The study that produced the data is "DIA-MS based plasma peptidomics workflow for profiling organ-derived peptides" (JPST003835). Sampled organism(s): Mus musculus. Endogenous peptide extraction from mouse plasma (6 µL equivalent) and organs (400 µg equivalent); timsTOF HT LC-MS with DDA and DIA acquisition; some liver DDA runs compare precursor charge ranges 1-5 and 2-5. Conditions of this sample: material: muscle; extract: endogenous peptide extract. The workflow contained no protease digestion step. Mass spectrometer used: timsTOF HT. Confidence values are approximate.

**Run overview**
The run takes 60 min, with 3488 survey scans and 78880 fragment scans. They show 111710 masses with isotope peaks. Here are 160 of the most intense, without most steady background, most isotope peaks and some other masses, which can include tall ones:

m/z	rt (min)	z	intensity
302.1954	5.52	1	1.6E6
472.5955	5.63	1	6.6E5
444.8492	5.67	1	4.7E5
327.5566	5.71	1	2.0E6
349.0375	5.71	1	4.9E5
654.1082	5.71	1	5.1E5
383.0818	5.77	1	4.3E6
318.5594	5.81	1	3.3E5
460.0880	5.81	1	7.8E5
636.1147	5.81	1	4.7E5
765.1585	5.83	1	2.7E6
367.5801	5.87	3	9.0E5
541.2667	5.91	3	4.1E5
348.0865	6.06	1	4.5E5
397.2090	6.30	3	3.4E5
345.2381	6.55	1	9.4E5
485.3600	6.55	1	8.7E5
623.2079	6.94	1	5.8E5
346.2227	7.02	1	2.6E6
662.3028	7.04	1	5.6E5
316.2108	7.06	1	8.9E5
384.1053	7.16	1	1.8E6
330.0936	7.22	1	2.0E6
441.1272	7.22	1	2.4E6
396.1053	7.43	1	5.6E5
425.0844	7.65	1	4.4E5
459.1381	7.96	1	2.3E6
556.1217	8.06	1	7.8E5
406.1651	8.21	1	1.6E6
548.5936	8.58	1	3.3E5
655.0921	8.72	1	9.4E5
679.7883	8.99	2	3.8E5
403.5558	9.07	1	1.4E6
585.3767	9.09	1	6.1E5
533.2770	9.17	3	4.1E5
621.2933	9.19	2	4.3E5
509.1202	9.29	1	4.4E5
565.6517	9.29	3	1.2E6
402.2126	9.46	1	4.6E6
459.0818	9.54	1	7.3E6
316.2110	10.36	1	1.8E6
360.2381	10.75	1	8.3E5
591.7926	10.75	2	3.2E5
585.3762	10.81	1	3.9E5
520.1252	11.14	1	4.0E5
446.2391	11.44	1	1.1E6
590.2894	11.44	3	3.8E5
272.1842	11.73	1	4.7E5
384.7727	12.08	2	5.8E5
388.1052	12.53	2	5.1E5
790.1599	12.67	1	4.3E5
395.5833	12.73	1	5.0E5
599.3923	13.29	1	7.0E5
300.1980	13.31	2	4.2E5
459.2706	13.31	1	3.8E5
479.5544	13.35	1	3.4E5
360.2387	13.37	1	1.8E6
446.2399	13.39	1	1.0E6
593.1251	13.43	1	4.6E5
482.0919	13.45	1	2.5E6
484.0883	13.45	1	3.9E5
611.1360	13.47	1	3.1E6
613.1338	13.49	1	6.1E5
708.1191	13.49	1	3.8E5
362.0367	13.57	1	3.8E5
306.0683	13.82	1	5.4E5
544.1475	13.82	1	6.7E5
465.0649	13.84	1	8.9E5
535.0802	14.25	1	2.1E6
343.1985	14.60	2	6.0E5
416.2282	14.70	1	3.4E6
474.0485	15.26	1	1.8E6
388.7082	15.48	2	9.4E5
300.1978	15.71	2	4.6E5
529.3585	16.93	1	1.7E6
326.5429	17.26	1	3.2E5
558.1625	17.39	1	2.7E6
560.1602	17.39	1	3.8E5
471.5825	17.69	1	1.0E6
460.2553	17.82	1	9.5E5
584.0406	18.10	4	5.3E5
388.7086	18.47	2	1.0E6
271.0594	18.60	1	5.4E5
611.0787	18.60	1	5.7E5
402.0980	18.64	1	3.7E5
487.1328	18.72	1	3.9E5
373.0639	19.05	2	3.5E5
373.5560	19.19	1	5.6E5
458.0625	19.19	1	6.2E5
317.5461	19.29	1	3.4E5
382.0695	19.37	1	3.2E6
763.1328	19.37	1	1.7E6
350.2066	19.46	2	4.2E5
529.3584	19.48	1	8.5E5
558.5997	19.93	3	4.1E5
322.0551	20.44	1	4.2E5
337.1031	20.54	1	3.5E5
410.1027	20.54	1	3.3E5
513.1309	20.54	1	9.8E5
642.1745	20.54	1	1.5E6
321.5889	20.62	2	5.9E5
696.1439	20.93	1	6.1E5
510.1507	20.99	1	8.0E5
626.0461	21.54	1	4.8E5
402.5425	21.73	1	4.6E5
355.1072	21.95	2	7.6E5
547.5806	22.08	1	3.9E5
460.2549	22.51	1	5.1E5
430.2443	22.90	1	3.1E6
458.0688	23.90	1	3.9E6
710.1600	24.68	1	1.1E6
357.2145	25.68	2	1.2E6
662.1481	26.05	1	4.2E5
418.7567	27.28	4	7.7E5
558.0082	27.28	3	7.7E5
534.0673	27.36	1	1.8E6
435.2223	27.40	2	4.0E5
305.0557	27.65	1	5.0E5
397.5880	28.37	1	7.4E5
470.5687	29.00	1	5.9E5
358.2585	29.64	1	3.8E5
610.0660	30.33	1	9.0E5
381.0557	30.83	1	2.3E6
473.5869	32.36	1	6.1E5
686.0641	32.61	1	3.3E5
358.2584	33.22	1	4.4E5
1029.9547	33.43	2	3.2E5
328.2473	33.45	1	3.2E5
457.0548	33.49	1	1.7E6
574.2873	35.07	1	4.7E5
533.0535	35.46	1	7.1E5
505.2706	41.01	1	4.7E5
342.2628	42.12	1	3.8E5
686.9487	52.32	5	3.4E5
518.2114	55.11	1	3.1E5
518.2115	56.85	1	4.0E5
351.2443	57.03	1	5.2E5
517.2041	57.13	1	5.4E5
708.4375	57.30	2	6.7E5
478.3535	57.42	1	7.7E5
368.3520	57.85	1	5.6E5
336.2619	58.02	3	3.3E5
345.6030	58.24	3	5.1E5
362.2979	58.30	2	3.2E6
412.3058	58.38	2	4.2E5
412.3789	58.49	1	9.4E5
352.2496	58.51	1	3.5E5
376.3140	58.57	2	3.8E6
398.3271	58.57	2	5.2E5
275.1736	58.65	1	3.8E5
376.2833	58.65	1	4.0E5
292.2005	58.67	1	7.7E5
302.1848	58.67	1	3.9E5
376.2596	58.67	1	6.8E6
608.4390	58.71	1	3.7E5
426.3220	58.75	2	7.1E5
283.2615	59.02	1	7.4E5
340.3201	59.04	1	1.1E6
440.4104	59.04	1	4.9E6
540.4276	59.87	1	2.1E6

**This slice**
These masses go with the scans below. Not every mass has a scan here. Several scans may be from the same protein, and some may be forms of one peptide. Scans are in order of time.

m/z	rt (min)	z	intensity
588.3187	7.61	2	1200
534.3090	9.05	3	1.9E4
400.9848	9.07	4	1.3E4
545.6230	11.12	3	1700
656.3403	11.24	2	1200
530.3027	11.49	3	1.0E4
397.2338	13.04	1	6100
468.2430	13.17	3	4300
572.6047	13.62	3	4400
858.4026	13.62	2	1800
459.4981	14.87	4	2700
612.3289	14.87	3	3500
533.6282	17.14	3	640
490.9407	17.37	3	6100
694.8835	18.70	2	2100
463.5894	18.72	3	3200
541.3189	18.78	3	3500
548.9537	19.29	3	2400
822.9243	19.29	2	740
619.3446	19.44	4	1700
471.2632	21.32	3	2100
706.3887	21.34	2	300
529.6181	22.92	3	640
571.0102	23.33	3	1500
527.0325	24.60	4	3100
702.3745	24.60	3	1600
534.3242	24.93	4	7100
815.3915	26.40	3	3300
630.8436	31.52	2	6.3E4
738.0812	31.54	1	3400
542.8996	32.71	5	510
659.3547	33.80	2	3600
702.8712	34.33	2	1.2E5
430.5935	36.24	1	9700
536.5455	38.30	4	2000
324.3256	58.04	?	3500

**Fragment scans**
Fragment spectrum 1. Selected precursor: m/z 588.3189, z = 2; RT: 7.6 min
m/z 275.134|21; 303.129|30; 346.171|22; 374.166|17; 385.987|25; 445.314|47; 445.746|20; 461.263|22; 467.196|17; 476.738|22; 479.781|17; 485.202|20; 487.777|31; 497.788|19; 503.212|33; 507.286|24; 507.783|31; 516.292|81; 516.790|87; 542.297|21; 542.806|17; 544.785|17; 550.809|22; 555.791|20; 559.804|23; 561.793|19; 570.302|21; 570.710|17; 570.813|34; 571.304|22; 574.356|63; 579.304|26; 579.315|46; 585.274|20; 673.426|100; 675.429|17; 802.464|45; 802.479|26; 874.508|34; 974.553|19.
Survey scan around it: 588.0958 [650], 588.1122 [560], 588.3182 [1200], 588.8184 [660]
Possible peptides:
* GSGTAEVELKKG: near certain
Source protein: Pyruvate kinase PKM (Pkm, P52480)
Identified fragments: 445.314 = y4 | 574.356 = y5 | 673.426 = y6 | 802.464 = y7 | 974.553 = y9 | 487.777 = y9 2+ | 516.292 = y10 2+ | 559.804 = y11 2+ | 303.129 = b4 | 374.166 = b5 | 503.212 = b6 | 550.809 = b11 2+ | 507.286 = y10-H2O 2+ | 507.783 = y10-NH3 2+ | 485.202 = b6-H2O | 542.297 = b11-NH3 2+ | 275.134 = a4 | 346.171 = a5 | 579.315 = prec-H2O 2+ | 516.790 = y10 2+ isotope

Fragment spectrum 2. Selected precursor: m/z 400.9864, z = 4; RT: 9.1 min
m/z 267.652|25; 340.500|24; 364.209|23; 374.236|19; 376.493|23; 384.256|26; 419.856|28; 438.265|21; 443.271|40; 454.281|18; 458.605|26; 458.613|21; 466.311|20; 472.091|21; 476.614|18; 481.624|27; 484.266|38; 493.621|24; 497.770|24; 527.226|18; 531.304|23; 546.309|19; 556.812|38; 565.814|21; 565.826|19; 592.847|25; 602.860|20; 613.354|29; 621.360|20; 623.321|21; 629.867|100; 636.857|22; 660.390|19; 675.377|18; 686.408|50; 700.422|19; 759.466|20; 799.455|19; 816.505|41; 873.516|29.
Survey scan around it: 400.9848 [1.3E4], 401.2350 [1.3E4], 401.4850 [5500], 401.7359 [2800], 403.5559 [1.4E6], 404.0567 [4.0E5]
Possible peptides:
* ASALKAWGGKKENLK: near certain
Source protein: Fructose-bisphosphate aldolase A (Aldoa, P05064)
Identified fragments: 374.236 = y3 | 759.466 = y6 | 816.505 = y7 | 873.516 = y8 | 565.814 = y10 2+ | 629.867 = y11 2+ | 686.408 = y12 2+ | 481.624 = y13 3+ | 799.455 = y7-NH3 | 556.812 = y10-H2O 2+ | 621.360 = y11-NH3 2+

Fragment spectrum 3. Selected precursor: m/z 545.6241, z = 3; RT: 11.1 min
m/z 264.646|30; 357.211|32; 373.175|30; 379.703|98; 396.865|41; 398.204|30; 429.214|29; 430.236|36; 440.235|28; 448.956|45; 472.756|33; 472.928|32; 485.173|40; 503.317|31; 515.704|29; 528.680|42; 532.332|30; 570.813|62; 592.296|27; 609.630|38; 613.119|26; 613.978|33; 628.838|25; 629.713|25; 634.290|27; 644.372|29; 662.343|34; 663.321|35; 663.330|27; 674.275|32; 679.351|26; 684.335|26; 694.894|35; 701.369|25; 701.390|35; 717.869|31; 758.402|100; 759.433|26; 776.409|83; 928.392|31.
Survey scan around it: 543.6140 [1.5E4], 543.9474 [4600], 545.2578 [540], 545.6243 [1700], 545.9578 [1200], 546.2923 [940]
Possible peptides:
* PHPYPALTPEQKKE: very likely
Source protein: Fructose-bisphosphate aldolase A (Aldoa, P05064)
Identified fragments: 758.402 = y6 | 379.703 = y6 2+ | 430.236 = y7 2+ | 570.813 = y10 2+ | 592.296 = b5 | 663.321 = b6 | 776.409 = b7 | 429.214 = internal-PYPA

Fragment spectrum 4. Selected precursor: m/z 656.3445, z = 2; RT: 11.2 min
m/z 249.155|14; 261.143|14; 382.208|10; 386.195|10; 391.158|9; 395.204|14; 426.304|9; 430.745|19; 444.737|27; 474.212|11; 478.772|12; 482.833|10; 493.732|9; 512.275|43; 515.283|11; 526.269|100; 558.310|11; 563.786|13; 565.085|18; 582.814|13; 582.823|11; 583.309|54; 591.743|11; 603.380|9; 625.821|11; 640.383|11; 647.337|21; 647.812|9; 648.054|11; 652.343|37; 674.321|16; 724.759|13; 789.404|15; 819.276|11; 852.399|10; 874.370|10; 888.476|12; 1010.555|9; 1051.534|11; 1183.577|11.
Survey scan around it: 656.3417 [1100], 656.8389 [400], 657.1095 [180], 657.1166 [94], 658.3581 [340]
Possible peptides:
* KALSDHHVYLE: very likely
Source protein: Fructose-bisphosphate aldolase A (Aldoa, P05064) (or a close relative)
Identified fragments: 261.143 = y2 | 1183.577 = y10 | 515.283 = b5 | 652.343 = b6 | 789.404 = b7 | 395.204 = b7 2+ | 888.476 = b8 | 444.737 = b8 2+ | 1051.534 = b9 | 526.269 = b9 2+ | 582.814 = b10 2+ | 386.195 = b7-H2O 2+ | 647.337 = prec-H2O 2+

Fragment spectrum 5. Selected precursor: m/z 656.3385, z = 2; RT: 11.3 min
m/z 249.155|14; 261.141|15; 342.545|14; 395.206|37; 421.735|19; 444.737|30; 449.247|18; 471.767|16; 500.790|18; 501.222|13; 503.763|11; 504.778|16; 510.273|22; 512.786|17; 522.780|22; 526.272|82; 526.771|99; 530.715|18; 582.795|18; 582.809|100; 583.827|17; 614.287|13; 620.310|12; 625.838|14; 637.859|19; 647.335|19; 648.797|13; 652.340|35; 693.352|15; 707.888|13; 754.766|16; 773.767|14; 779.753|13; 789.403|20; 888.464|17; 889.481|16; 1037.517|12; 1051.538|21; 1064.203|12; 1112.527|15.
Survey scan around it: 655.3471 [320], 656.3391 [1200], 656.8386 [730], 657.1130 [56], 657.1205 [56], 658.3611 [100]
Same precursor as scan 4 and at about the same time. Recurring here: that scan's b7, b7 2+, b8, b8 2+, b9, b9 2+, b10 2+ and y2.
Possible peptides:
* KALSDHHVYLE: near certain
Source protein: Fructose-bisphosphate aldolase A (Aldoa, P05064) (or a close relative)
Identified fragments: 261.141 = y2 | 1112.527 = y9 | 652.340 = b6 | 789.403 = b7 | 395.206 = b7 2+ | 888.464 = b8 | 444.737 = b8 2+ | 1051.538 = b9 | 526.272 = b9 2+ | 582.809 = b10 2+ | 647.335 = prec-H2O 2+ | 526.771 = b9 2+ isotope

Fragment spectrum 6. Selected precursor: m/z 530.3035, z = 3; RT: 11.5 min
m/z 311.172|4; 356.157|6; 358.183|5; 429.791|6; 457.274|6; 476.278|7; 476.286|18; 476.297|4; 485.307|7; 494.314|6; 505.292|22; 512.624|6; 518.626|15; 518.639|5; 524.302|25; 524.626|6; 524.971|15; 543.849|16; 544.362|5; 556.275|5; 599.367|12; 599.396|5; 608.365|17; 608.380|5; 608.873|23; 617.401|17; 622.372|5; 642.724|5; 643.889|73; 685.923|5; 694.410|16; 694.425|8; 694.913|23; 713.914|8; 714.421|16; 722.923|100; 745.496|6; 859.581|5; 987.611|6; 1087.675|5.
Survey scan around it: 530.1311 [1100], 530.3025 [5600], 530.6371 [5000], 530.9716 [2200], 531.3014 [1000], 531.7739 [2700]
Compared with scan 1, this peptide measures about 413.27 Da heavier. Shifted by that mass, divided by the ion's charge: that scan's y5 to 987.611 (y9 here), y9 2+ to 694.410 (y13 2+ here), y10 2+ to 722.923 (y14 2+ here).
Possible peptides:
* GSGTAEVELKKGATLK: near certain
Source protein: Pyruvate kinase PKM (Pkm, P52480)
Identified fragments: 617.401 = y6 | 745.496 = y7 | 429.791 = y8 2+ | 987.611 = y9 | 494.314 = y9 2+ | 543.849 = y10 2+ | 608.365 = y11 2+ | 643.889 = y12 2+ | 694.410 = y13 2+ | 722.923 = y14 2+ | 599.396 = y6-H2O | 485.307 = y9-H2O 2+ | 599.367 = y11-H2O 2+ | 713.914 = y14-H2O 2+ | 714.421 = y14-NH3 2+ | 356.157 = b5-H2O | 524.302 = prec-H2O 3+ | 524.626 = prec-NH3 3+ | 694.913 = y13 2+ isotope

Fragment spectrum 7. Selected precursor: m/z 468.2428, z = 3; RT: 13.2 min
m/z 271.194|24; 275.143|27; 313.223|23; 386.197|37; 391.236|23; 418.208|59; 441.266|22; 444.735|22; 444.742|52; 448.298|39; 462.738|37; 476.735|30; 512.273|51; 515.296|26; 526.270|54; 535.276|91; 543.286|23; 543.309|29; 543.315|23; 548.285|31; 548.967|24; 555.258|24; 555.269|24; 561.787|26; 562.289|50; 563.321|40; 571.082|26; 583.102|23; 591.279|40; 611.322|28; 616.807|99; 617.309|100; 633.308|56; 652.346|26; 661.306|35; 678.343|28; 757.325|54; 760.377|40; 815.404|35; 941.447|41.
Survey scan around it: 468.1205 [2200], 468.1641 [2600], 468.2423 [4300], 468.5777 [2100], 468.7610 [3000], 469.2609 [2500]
Possible peptides:
* AVYKALSDHHVY: near certain
Source protein: Fructose-bisphosphate aldolase A (Aldoa, P05064) (or a close relative)
Identified fragments: 418.208 = y3 | 555.269 = y4 | 757.325 = y6 | 941.447 = y8 | 535.276 = y9 2+ | 616.807 = y10 2+ | 561.787 = b10 2+ | 611.322 = b11 2+ | 526.270 = y9-H2O 2+ | 515.296 = b5-H2O | 313.223 = internal-KAL | 391.236 = internal-VYK | 617.309 = y10 2+ isotope

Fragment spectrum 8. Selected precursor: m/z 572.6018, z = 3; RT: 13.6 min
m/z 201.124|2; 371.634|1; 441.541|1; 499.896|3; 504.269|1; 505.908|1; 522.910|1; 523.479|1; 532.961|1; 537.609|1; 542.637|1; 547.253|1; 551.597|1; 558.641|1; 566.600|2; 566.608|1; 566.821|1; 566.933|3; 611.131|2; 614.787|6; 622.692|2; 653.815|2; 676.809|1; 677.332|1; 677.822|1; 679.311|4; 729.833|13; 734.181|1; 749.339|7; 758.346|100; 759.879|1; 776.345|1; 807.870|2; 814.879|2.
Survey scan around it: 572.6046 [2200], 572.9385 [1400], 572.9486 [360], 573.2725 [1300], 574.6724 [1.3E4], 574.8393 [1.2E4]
Possible peptides:
* SIGTENTEENRRFY: very likely
Source protein: Fructose-bisphosphate aldolase A (Aldoa, P05064)
Identified fragments: 614.787 = y9 2+ | 679.311 = y10 2+ | 729.833 = y11 2+ | 758.346 = y12 2+ | 814.879 = y13 2+ | 201.124 = b2 | 749.339 = y12-H2O 2+ | 566.600 = prec-H2O 3+ | 566.933 = prec-NH3 3+

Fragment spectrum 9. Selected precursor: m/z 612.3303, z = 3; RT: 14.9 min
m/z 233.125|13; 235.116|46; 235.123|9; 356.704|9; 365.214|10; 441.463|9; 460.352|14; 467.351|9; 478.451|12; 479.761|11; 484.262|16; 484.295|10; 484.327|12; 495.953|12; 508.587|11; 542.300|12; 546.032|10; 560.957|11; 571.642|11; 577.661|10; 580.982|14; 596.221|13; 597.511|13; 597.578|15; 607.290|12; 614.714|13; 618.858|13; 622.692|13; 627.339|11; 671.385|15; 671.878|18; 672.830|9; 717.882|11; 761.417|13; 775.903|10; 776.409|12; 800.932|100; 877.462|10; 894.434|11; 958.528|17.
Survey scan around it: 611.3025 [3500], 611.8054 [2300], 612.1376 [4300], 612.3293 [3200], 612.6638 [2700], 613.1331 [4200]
Relative to scan 3, the neutral mass is about 200.12 Da heavier. The peaks in common include scan 3's b7. Shifted by that mass, divided by the ion's charge: that scan's y6 to 958.528 (y8 here), y6 2+ to 479.761 (y8 2+ here).
Possible peptides:
* PHPYPALTPEQKKELS: toss-up
Source protein: Fructose-bisphosphate aldolase A (Aldoa, P05064), if the peptide is right
Identified fragments: 958.528 = y8 | 479.761 = y8 2+ | 800.932 = y14 2+ | 235.116 = b2 | 776.409 = b7 | 877.462 = b8 | 542.300 = internal-PYPAL

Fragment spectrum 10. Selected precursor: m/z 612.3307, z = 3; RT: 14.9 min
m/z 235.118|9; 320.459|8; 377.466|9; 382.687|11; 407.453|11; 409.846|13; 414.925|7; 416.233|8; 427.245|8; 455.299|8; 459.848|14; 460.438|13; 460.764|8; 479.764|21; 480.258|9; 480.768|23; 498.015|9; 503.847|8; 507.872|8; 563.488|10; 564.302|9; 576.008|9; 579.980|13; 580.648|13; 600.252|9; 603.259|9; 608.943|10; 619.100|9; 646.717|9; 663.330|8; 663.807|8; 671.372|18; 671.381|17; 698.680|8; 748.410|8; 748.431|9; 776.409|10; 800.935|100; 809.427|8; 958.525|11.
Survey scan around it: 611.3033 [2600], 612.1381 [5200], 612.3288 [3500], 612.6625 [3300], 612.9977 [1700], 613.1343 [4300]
Relative to scan 3, this peptide measures about 200.12 Da heavier. The peaks in common include scan 3's b6 and b7. Moved by the same mass, divided by the ion's charge: scan 3's y6 to 958.525 (y8 here), y6 2+ to 479.764 (y8 2+ here).
Possible peptides:
* PHPYPALTPEQKKELS: very likely
Source protein: Fructose-bisphosphate aldolase A (Aldoa, P05064)
Identified fragments: 958.525 = y8 | 479.764 = y8 2+ | 800.935 = y14 2+ | 579.980 = y15 3+ | 235.118 = b2 | 663.330 = b6 | 776.409 = b7

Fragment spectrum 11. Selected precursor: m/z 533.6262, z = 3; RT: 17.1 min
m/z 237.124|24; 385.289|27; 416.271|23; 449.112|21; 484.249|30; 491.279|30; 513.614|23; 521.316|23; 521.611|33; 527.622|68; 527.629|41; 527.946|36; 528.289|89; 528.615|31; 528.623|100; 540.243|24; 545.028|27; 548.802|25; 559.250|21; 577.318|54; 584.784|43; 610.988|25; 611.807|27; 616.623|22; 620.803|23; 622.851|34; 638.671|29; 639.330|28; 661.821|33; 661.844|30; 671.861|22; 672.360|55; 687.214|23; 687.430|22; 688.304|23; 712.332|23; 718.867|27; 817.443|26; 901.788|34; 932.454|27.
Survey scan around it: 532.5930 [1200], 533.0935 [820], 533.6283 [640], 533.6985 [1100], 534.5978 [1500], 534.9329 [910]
Possible peptides:
* QKADDGRPFPQVIK: toss-up
Source protein: Fructose-bisphosphate aldolase A (Aldoa, P05064), if the peptide is right
Identified fragments: 521.316 = y9 2+ | 671.861 = y12 2+ | 620.803 = b11 2+ | 540.243 = b5-H2O | 611.807 = b11-H2O 2+ | 661.821 = b12-NH3 2+ | 527.622 = prec-H2O 3+ | 527.946 = prec-NH3 3+

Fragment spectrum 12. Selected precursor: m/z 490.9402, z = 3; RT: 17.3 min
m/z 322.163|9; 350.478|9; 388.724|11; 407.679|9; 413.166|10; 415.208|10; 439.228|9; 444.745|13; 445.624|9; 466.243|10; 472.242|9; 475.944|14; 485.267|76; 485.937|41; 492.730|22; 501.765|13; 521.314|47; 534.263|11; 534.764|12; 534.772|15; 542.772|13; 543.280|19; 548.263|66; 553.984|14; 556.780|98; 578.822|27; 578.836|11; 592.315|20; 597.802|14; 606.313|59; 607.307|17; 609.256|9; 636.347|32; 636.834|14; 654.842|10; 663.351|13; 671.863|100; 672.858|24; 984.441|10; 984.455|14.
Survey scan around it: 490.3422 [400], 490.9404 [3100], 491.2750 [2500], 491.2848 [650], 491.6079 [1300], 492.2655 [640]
Possible peptides:
* KADDGRPFPQVIK: near certain
Source protein: Fructose-bisphosphate aldolase A (Aldoa, P05064)
Identified fragments: 521.314 = y9 2+ | 578.822 = y10 2+ | 636.347 = y11 2+ | 671.863 = y12 2+ | 322.163 = b6 2+ | 556.780 = b10 2+ | 606.313 = b11 2+ | 663.351 = y12-NH3 2+ | 413.166 = b4-NH3 | 548.263 = b10-NH3 2+ | 597.802 = b11-NH3 2+ | 485.267 = prec-NH3 3+

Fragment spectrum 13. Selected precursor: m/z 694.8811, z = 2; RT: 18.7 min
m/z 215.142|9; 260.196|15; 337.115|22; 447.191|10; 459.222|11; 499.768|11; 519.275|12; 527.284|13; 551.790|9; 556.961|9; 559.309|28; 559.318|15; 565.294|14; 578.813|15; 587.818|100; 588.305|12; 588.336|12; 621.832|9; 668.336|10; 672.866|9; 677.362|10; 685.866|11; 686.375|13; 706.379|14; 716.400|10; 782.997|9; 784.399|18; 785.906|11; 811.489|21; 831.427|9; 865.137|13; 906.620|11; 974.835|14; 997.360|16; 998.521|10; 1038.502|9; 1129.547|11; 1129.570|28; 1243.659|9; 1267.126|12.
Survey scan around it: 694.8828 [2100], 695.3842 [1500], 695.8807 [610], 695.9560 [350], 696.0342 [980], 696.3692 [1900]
Possible peptides:
* TIGPASRSVEMLK: near certain
Source protein: Pyruvate kinase PKM (Pkm, P52480)
Identified fragments: 260.196 = y2 | 706.379 = y6 | 559.309 = y10 2+ | 587.818 = y11 2+ | 215.142 = b2 | 527.284 = b6 | 998.521 = b10 | 499.768 = b10 2+ | 1129.570 = b11 | 565.294 = b11 2+ | 621.832 = b12 2+ | 578.813 = y11-H2O 2+ | 686.375 = prec-NH3 2+ | 447.191 = internal-SVEM

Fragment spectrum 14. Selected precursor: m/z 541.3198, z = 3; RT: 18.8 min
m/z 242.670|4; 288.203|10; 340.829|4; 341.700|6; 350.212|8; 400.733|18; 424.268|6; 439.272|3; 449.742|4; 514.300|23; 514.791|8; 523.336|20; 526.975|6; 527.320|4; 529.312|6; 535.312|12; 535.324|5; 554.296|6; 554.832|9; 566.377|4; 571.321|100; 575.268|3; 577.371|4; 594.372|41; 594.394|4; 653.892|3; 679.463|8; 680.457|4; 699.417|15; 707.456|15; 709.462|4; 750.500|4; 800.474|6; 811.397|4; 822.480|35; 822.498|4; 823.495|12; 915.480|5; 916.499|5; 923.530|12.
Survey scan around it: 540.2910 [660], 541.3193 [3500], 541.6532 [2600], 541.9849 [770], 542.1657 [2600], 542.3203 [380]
Possible peptides:
* RPVAVALDTKGPEIR: near certain
Source protein: Pyruvate kinase PKM (Pkm, P52480)
Identified fragments: 288.203 = y2 | 514.300 = y4 | 571.321 = y5 | 699.417 = y6 | 350.212 = y6 2+ | 800.474 = y7 | 400.733 = y7 2+ | 915.480 = y8 | 514.791 = y9 2+ | 424.268 = b4 | 523.336 = b5 | 594.372 = b6 | 707.456 = b7 | 822.480 = b8 | 923.530 = b9 | 554.832 = b11 2+ | 554.296 = y5-NH3 | 341.700 = y6-NH3 2+ | 449.742 = y8-NH3 2+ | 566.377 = a6 | 679.463 = a7 | 535.312 = prec-H2O 3+

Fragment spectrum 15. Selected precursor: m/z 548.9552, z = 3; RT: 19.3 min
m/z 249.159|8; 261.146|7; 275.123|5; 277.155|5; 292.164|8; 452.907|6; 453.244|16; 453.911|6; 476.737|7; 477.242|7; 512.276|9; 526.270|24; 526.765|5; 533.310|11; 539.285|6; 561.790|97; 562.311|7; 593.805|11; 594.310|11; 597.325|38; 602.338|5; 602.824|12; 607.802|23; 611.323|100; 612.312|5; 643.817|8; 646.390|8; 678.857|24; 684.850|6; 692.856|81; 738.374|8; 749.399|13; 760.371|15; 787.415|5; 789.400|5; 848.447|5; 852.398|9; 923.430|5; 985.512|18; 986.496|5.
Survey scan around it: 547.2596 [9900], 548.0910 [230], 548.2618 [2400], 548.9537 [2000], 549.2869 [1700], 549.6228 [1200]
Relative to scan 4, the neutral mass is about 333.17 Da heavier. Shared peaks include scan 4's y2. Shifted by that mass, divided by the ion's charge: that scan's b5 to 848.447 (b8 here), b6 to 985.512 (b9 here), b7 2+ to 561.790 (b10 2+ here), b8 2+ to 611.323 (b11 2+ here), b9 2+ to 692.856 (b12 2+ here).
Possible peptides:
* AVYKALSDHHVYLE: near certain
Source protein: Fructose-bisphosphate aldolase A (Aldoa, P05064) (or a close relative)
Identified fragments: 261.146 = y2 | 533.310 = b5 | 646.390 = b6 | 848.447 = b8 | 985.512 = b9 | 561.790 = b10 2+ | 611.323 = b11 2+ | 692.856 = b12 2+ | 749.399 = b13 2+ | 249.159 = internal-YL-CO | 277.155 = internal-YL

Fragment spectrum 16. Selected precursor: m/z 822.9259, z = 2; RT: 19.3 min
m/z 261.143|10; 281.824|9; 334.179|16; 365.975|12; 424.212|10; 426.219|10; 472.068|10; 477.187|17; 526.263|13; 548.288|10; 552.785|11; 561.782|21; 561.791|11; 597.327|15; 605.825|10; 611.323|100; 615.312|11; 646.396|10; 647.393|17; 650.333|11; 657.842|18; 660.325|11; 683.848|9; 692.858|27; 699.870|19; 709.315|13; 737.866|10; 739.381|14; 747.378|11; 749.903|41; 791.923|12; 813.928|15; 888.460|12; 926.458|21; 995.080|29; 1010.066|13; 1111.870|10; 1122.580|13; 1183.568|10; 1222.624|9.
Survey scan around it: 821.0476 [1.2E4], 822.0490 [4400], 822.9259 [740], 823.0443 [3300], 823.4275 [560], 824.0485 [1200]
The same neutral mass as scan 15, in a different charge state and at about the same time. Recurring here: scan 15's b6, b10 2+, b11 2+, b12 2+ and y2.
Possible peptides:
* AVYKALSDHHVYLE: near certain
Source protein: Fructose-bisphosphate aldolase A (Aldoa, P05064) (or a close relative)
Identified fragments: 261.143 = y2 | 424.212 = y3 | 660.325 = y5 | 1183.568 = y10 | 737.866 = y12 2+ | 334.179 = b3 | 646.396 = b6 | 1122.580 = b10 | 561.791 = b10 2+ | 611.323 = b11 2+ | 692.858 = b12 2+ | 552.785 = b10-H2O 2+ | 683.848 = b12-H2O 2+ | 813.928 = prec-H2O 2+ | 477.187 = internal-SDHH

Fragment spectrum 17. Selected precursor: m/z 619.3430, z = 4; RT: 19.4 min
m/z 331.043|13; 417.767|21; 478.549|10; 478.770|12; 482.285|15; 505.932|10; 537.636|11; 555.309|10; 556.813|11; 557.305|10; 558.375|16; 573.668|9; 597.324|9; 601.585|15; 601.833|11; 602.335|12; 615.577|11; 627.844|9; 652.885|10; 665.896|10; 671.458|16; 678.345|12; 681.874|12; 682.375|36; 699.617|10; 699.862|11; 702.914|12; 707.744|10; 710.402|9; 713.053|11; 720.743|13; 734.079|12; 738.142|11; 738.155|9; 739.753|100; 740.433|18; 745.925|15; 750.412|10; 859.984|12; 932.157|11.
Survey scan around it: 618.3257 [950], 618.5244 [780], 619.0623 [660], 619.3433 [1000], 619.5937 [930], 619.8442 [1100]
Possible peptides:
* AWGGKKENLKAAQEEYIKRALA: very likely
Source protein: Fructose-bisphosphate aldolase A (Aldoa, P05064)
Identified fragments: 558.375 = y5 | 671.458 = y6 | 417.767 = y7 2+ | 482.285 = y8 2+ | 681.874 = y12 2+ | 745.925 = y13 2+ | 720.743 = y19 3+ | 739.753 = y20 3+ | 601.585 = y21 4+ | 556.813 = b10 2+ | 627.844 = b12 2+ | 682.375 = b18 3+ | 601.833 = y10-H2O 2+ | 602.335 = y10-H2O 2+ isotope

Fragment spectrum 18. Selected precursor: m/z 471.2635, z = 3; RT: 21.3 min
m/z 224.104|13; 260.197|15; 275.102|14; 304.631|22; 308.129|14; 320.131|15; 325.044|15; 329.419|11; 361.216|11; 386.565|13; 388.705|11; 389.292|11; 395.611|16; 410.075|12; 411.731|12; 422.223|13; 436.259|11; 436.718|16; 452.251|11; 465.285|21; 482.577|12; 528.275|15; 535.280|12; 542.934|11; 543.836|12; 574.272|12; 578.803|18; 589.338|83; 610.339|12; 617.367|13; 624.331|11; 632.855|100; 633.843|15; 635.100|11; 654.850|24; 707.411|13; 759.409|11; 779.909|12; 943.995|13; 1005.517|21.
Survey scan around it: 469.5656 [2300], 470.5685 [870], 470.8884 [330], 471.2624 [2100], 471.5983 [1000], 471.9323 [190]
Possible peptides:
* FSYGRALQASALK: very likely
Source protein: Fructose-bisphosphate aldolase A (Aldoa, P05064)
Identified fragments: 260.197 = y2 | 617.367 = y6 | 589.338 = y11 2+ | 632.855 = y12 2+ | 624.331 = b12-H2O 2+

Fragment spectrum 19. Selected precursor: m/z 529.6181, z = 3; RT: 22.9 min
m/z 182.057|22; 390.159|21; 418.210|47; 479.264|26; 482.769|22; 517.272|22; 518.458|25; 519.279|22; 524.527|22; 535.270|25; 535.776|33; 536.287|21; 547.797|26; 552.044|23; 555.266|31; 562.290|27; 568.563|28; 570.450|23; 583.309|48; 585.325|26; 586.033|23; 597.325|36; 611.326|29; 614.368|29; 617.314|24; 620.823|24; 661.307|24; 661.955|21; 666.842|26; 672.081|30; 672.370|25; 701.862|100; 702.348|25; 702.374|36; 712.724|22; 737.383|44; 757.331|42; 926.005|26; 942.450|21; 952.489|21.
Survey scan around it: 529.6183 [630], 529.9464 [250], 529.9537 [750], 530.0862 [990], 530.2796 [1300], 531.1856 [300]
Relative to scan 7, the neutral mass is about 184.13 Da heavier. Shared peaks include scan 7's y3, y4, y6 and y9 2+.
Possible peptides:
* LAAVYKALSDHHVY: very likely
Source protein: Fructose-bisphosphate aldolase A (Aldoa, P05064) (or a close relative)
Identified fragments: 418.210 = y3 | 555.266 = y4 | 757.331 = y6 | 535.270 = y9 2+ | 701.862 = y12 2+ | 737.383 = y13 2+ | 585.325 = b11 2+ | 535.776 = y9 2+ isotope

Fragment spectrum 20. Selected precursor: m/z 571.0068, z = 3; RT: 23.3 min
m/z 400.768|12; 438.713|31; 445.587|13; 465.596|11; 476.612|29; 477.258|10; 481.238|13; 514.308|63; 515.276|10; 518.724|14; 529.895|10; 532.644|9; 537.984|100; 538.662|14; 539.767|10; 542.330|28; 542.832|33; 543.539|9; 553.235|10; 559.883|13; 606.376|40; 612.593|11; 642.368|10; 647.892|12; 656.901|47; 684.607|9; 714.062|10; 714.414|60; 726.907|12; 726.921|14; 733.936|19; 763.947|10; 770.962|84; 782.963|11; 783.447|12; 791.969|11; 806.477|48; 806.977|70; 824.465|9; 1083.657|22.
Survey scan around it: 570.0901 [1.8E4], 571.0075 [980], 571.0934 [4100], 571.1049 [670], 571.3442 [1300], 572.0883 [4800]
Possible peptides:
* VALDTKGPEIRTGLIK: near certain
Source protein: Pyruvate kinase PKM (Pkm, P52480)
Identified fragments: 400.768 = y7 2+ | 1083.657 = y10 | 542.330 = y10 2+ | 606.376 = y11 2+ | 656.901 = y12 2+ | 714.414 = y13 2+ | 476.612 = y13 3+ | 770.962 = y14 2+ | 514.308 = y14 3+ | 806.477 = y15 2+ | 537.984 = y15 3+ | 782.963 = b15 2+ | 647.892 = y12-H2O 2+ | 542.832 = y10 2+ isotope | 806.977 = y15 2+ isotope

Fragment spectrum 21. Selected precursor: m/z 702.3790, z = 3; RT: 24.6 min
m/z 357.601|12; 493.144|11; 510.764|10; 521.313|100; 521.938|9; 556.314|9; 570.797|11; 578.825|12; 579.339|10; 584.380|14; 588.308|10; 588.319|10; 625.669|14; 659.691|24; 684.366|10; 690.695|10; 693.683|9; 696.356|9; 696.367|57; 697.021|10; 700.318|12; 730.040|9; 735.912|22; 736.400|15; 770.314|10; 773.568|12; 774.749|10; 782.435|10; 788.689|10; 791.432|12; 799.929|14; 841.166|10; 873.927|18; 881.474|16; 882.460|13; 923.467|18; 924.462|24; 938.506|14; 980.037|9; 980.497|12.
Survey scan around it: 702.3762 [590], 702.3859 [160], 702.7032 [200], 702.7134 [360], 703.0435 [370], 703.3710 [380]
Relative to scan 12, this peptide measures about 634.32 Da heavier. Shared peaks include scan 12's y9 2+ and y10 2+. Moved by the same mass, divided by the ion's charge: scan 12's b10 2+ to 873.927 (b15 2+ here), b11 2+ to 923.467 (b16 2+ here).
Possible peptides:
* ETLYQKADDGRPFPQVIK: very likely
Source protein: Fructose-bisphosphate aldolase A (Aldoa, P05064)
Identified fragments: 584.380 = y5 | 521.313 = y9 2+ | 578.825 = y10 2+ | 735.912 = y13 2+ | 799.929 = y14 2+ | 881.474 = y15 2+ | 873.927 = b15 2+ | 923.467 = b16 2+ | 791.432 = y14-NH3 2+ | 980.037 = y17-NH3 2+ | 696.367 = prec-H2O 3+

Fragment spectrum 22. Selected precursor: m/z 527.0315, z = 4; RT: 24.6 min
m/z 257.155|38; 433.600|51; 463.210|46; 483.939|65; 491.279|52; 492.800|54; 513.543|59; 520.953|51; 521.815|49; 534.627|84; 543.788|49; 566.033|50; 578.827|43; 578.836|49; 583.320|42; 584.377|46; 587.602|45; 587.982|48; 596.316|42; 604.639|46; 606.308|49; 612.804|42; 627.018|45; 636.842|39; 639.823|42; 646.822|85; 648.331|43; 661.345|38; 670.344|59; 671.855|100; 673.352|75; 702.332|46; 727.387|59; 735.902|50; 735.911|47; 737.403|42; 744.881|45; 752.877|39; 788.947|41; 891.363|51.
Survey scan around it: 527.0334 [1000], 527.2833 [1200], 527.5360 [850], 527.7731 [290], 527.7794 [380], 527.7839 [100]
The same neutral mass as scan 21, in a different charge state and at about the same time. Shared peaks include scan 21's y5, y10 2+ and y13 2+.
Possible peptides:
* ETLYQKADDGRPFPQVIK: very likely
Source protein: Fructose-bisphosphate aldolase A (Aldoa, P05064)
Identified fragments: 584.377 = y5 | 492.800 = y8 2+ | 578.827 = y10 2+ | 671.855 = y12 2+ | 735.911 = y13 2+ | 587.982 = y15 3+ | 727.387 = y13-NH3 2+

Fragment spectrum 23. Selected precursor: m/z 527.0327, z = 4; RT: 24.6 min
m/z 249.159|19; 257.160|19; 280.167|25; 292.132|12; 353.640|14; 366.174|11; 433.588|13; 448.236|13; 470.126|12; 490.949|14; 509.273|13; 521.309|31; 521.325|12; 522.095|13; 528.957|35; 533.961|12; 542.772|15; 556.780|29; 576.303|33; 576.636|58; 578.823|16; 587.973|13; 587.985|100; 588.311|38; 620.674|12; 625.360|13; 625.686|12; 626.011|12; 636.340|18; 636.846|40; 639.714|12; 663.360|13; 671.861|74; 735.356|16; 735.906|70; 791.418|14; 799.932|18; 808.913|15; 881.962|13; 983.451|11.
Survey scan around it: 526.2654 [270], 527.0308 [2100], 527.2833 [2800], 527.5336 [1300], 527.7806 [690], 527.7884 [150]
The same precursor as scan 22 and at about the same time. Shared peaks include that scan's y10 2+, y12 2+, y13 2+ and y15 3+.
Possible peptides:
* ETLYQKADDGRPFPQVIK: very likely
Source protein: Fructose-bisphosphate aldolase A (Aldoa, P05064)
Identified fragments: 521.309 = y9 2+ | 578.823 = y10 2+ | 636.340 = y11 2+ | 671.861 = y12 2+ | 448.236 = y12 3+ | 735.906 = y13 2+ | 490.949 = y13 3+ | 799.932 = y14 2+ | 587.985 = y15 3+ | 625.686 = y16 3+ | 791.418 = y14-NH3 2+ | 257.160 = internal-QK

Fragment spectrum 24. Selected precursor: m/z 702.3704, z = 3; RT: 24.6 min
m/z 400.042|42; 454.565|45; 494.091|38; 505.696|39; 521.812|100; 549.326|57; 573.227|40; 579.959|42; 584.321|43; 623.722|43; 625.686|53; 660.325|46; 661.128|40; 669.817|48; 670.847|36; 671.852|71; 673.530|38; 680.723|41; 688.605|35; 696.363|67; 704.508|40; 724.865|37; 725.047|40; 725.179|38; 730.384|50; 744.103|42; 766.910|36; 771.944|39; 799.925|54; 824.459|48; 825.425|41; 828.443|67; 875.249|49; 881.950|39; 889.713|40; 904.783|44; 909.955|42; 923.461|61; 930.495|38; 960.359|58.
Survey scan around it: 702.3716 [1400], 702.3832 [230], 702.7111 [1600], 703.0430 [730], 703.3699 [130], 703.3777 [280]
Possible peptides:
* ETLYQKADDGRPFPQVIK: toss-up
Source protein: Fructose-bisphosphate aldolase A (Aldoa, P05064), if the peptide is right
Identified fragments: 671.852 = y12 2+ | 799.925 = y14 2+ | 923.461 = b16 2+ | 696.363 = prec-H2O 3+

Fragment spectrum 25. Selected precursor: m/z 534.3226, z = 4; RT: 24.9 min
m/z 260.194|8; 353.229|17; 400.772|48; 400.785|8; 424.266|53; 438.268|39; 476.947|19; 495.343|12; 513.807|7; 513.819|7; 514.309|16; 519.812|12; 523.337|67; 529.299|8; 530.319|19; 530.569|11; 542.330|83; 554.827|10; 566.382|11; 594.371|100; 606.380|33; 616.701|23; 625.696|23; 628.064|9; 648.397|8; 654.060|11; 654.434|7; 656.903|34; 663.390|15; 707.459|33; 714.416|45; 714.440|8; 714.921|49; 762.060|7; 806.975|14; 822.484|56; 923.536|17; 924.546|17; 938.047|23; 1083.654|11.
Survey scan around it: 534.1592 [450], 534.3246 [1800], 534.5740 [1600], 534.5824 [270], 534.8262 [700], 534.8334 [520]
Against scan 20, this peptide measures about 423.26 Da heavier. The peaks in common include scan 20's y7 2+, y10, y10 2+, y11 2+, y12 2+, y13 2+ and y14 3+.
Possible peptides:
* RPVAVALDTKGPEIRTGLIK: near certain
Source protein: Pyruvate kinase PKM (Pkm, P52480)
Identified fragments: 260.194 = y2 | 400.772 = y7 2+ | 513.819 = y9 2+ | 1083.654 = y10 | 542.330 = y10 2+ | 606.380 = y11 2+ | 656.903 = y12 2+ | 438.268 = y12 3+ | 714.416 = y13 2+ | 514.309 = y14 3+ | 353.229 = b3 | 424.266 = b4 | 523.337 = b5 | 594.371 = b6 | 707.459 = b7 | 822.484 = b8 | 923.536 = b9 | 554.827 = b11 2+ | 938.047 = b18 2+ | 625.696 = b18 3+ | 663.390 = b19 3+ | 648.397 = y12-NH3 2+ | 495.343 = a5 | 566.382 = a6 | 714.921 = y13 2+ isotope | 924.546 = b9 isotope

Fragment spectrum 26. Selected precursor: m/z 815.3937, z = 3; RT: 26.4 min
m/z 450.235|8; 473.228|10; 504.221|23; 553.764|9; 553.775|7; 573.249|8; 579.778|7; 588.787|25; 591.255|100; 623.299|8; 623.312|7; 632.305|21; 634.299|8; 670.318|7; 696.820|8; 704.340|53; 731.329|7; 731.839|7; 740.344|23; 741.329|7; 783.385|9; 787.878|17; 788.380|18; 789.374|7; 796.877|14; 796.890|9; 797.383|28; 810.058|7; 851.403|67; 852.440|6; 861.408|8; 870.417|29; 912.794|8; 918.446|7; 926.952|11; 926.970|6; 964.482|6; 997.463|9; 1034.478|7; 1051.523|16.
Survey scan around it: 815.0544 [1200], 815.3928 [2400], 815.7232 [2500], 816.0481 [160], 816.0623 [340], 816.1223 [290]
Possible peptides:
* KYTPSNESGAAASESLFISNHAY: very likely
Source protein: a variant or close relative of Fructose-bisphosphate aldolase A (Aldoa, P05064)
Identified fragments: 504.221 = y4 | 591.255 = y5 | 704.340 = y6 | 851.403 = y7 | 964.482 = y8 | 1051.523 = y9 | 634.299 = y11 2+ | 553.764 = b11 2+ | 797.383 = b16 2+ | 573.249 = y5-H2O | 1034.478 = y9-NH3 | 696.820 = y13-NH3 2+ | 731.839 = b15-H2O 2+ | 788.380 = b16-H2O 2+ | 918.446 = b18-H2O 2+

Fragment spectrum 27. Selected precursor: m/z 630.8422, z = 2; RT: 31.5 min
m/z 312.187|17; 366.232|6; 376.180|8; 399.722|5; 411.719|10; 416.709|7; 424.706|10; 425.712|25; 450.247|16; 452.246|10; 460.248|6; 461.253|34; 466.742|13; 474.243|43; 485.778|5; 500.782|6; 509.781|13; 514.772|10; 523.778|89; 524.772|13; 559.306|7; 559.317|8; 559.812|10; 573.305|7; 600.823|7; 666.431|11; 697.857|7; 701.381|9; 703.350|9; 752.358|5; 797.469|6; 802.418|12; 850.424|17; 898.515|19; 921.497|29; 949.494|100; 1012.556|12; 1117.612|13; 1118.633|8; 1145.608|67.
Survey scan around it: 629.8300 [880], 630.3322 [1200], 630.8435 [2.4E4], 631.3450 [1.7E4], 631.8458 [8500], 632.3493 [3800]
Possible peptides:
* FTNTMRVVPVP: near certain
Source protein: Pyruvate kinase PKM (Pkm, P52480)
Identified fragments: 312.187 = y3 | 666.431 = y6 | 797.469 = y7 | 898.515 = y8 | 1012.556 = y9 | 376.180 = b6 2+ | 850.424 = b7 | 425.712 = b7 2+ | 949.494 = b8 | 523.778 = b9 2+ | 1145.608 = b10 | 573.305 = b10 2+ | 416.709 = b7-H2O 2+ | 466.742 = b8-NH3 2+ | 514.772 = b9-H2O 2+ | 921.497 = a8 | 1117.612 = a10

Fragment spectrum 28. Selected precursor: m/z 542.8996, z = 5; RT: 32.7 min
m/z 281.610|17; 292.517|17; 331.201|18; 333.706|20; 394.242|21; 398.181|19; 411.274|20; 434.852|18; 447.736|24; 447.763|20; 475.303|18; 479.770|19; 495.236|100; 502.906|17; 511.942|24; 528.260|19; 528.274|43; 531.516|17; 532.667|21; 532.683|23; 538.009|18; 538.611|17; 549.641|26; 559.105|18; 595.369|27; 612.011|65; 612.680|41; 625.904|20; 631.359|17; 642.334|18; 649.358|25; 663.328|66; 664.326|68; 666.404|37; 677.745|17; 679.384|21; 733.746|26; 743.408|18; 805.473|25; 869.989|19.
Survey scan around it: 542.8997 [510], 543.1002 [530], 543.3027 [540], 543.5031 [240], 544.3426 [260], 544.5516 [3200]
Possible peptides:
* PHPYPALTPEQKKELSDIAHRIVA: very likely
Source protein: Fructose-bisphosphate aldolase A (Aldoa, P05064)
Identified fragments: 595.369 = y5 | 666.404 = y6 | 333.706 = y6 2+ | 447.763 = y8 2+ | 612.011 = y16 3+ | 495.236 = b4 | 663.328 = b6 | 398.181 = internal-HPY

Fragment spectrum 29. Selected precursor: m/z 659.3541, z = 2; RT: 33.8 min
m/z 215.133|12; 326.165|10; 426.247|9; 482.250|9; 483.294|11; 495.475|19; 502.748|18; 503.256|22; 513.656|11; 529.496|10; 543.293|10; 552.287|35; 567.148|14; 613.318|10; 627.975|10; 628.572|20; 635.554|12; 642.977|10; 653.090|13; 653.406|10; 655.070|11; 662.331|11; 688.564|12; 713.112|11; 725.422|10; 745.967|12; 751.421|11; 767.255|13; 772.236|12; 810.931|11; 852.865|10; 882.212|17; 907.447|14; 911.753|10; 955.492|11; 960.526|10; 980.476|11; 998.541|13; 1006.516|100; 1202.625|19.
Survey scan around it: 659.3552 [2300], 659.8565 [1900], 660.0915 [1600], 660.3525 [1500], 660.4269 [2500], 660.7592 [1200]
Compared with scan 27, this peptide measures about 57.02 Da heavier. Moved by the same mass, divided by the ion's charge: scan 27's b7 to 907.447 (b8 here), b8 to 1006.516 (b9 here), b9 2+ to 552.287 (b10 2+ here), b10 to 1202.625 (b11 here).
Possible peptides:
* GFTNTMRVVPVP: very likely
Source protein: Pyruvate kinase PKM (Pkm, P52480)
Identified fragments: 907.447 = b8 | 1006.516 = b9 | 552.287 = b10 2+ | 1202.625 = b11

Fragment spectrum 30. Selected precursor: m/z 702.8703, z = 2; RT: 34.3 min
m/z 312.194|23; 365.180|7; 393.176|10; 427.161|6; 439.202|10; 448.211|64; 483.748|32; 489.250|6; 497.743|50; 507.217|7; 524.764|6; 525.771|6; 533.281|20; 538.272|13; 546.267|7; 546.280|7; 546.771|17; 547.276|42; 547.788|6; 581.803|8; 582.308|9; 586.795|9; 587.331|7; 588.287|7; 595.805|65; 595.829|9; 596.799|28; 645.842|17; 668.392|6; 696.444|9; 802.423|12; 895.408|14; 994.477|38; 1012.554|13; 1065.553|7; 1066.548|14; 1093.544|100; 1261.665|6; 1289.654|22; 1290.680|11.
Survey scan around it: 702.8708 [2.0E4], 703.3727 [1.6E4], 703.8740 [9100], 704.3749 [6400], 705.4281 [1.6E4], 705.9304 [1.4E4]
Against scan 29, the neutral mass is about 87.03 Da heavier. Shifted by that mass, divided by the ion's charge: that scan's b8 to 994.477 (b9 here), b9 to 1093.544 (b10 here), b10 2+ to 595.805 (b11 2+ here), b11 to 1289.654 (b12 here).
Possible peptides:
* SGFTNTMRVVPVP: near certain
Source protein: Pyruvate kinase PKM (Pkm, P52480)
Identified fragments: 312.194 = y3 | 1012.554 = y9 | 393.176 = b4 | 507.217 = b5 | 895.408 = b8 | 448.211 = b8 2+ | 994.477 = b9 | 497.743 = b9 2+ | 1093.544 = b10 | 547.276 = b10 2+ | 595.805 = b11 2+ | 1289.654 = b12 | 439.202 = b8-H2O 2+ | 538.272 = b10-H2O 2+ | 586.795 = b11-H2O 2+ | 365.180 = a4 | 1065.553 = a10 | 1261.665 = a12

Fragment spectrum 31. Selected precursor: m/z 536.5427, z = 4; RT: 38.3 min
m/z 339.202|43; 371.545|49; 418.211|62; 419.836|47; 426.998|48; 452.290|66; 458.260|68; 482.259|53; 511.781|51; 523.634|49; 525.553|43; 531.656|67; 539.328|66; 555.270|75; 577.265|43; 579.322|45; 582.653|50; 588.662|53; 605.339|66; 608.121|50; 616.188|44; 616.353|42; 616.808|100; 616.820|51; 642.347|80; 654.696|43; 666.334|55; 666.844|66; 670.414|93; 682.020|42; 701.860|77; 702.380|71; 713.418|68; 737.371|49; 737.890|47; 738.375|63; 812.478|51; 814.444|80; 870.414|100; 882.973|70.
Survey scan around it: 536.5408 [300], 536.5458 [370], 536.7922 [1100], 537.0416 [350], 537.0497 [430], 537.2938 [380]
Relative to scan 19, this peptide measures about 556.31 Da heavier. Shared peaks include scan 19's y3, y4, y12 2+ and y13 2+.
Possible peptides:
* VTEKVLAAVYKALSDHHVY: near certain
Source protein: Fructose-bisphosphate aldolase A (Aldoa, P05064) (or a close relative)
Identified fragments: 418.211 = y3 | 555.270 = y4 | 870.414 = y7 | 616.808 = y10 2+ | 666.334 = y11 2+ | 701.860 = y12 2+ | 737.371 = y13 2+ | 605.339 = y16 3+ | 511.781 = y18 4+ | 458.260 = b4 | 670.414 = b6 | 812.478 = b8 | 654.696 = b18 3+ | 539.328 = b5-H2O

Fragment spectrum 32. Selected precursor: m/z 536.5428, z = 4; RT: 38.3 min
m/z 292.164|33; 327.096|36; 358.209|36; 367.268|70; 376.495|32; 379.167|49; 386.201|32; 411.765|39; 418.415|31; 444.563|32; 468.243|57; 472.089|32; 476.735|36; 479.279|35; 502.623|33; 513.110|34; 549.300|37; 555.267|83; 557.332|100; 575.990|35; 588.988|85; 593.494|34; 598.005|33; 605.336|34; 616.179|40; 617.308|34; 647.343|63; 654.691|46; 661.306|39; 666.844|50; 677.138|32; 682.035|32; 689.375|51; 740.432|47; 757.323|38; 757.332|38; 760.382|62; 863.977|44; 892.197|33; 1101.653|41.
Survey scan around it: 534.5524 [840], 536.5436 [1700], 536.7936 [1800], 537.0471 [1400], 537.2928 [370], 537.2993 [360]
The same precursor as scan 31 and at about the same time. The peaks in common include that scan's b18 3+, y4 and y16 3+.
Possible peptides:
* VTEKVLAAVYKALSDHHVY: near certain
Source protein: Fructose-bisphosphate aldolase A (Aldoa, P05064) (or a close relative)
Identified fragments: 555.267 = y4 | 757.323 = y6 | 379.167 = y6 2+ | 444.563 = y11 3+ | 468.243 = y12 3+ | 605.336 = y16 3+ | 682.035 = y18 3+ | 557.332 = b5 | 575.990 = b16 3+ | 654.691 = b18 3+

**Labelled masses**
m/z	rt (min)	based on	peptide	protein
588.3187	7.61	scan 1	GSGTAEVELKKG	Pkm
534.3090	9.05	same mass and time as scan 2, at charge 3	ASALKAWGGKKENLK	Aldoa
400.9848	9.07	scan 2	ASALKAWGGKKENLK	Aldoa
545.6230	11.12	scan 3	PHPYPALTPEQKKE	Aldoa
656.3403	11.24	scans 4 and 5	KALSDHHVYLE	Aldoa (or a close relative)
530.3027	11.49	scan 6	GSGTAEVELKKGATLK	Pkm
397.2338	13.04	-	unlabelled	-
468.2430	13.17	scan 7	AVYKALSDHHVY	Aldoa (or a close relative)
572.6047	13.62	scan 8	SIGTENTEENRRFY	Aldoa
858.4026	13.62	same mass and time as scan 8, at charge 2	SIGTENTEENRRFY	Aldoa
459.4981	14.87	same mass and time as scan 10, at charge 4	PHPYPALTPEQKKELS	Aldoa
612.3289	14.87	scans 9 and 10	PHPYPALTPEQKKELS	Aldoa
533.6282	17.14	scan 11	QKADDGRPFPQVIK (uncertain)	Aldoa, if the peptide is right
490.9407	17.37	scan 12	KADDGRPFPQVIK	Aldoa
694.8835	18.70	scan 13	TIGPASRSVEMLK	Pkm
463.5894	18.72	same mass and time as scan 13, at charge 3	TIGPASRSVEMLK	Pkm
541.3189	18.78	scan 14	RPVAVALDTKGPEIR	Pkm
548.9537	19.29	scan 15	AVYKALSDHHVYLE	Aldoa (or a close relative)
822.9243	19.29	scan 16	AVYKALSDHHVYLE	Aldoa (or a close relative)
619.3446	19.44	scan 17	AWGGKKENLKAAQEEYIKRALA	Aldoa
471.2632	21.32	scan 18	FSYGRALQASALK	Aldoa
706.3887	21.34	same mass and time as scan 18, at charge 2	FSYGRALQASALK	Aldoa
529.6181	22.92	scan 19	LAAVYKALSDHHVY	Aldoa (or a close relative)
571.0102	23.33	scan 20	VALDTKGPEIRTGLIK	Pkm
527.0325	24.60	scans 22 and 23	ETLYQKADDGRPFPQVIK	Aldoa
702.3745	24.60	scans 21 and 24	ETLYQKADDGRPFPQVIK	Aldoa
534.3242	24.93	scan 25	RPVAVALDTKGPEIRTGLIK	Pkm
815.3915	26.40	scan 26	KYTPSNESGAAASESLFISNHAY	a variant or close relative of Aldoa
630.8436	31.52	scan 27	FTNTMRVVPVP	Pkm
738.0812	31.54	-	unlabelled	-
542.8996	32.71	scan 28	PHPYPALTPEQKKELSDIAHRIVA	Aldoa
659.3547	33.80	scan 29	GFTNTMRVVPVP	Pkm
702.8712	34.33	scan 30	SGFTNTMRVVPVP	Pkm
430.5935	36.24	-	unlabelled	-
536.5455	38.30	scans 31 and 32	VTEKVLAAVYKALSDHHVY	Aldoa (or a close relative)
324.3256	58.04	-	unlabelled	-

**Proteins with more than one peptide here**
- Scans 1, 6, 13, 14, 20, 25, 27, 29 and 30: 9 peptides of Pyruvate kinase PKM (Pkm, P52480). These scans cover residues 50-62, 106-141 and 519-531 of its 531 residues.
- Scans 2, 3, 4, 5, 7, 8, 10, 12, 15, 16, 17, 18, 19, 21, 22, 23, 26, 28, 31 and 32: 15 peptides of Fructose-bisphosphate aldolase A (Aldoa, P05064) or of its close relatives. Scans 9, 11 and 24 may belong here too.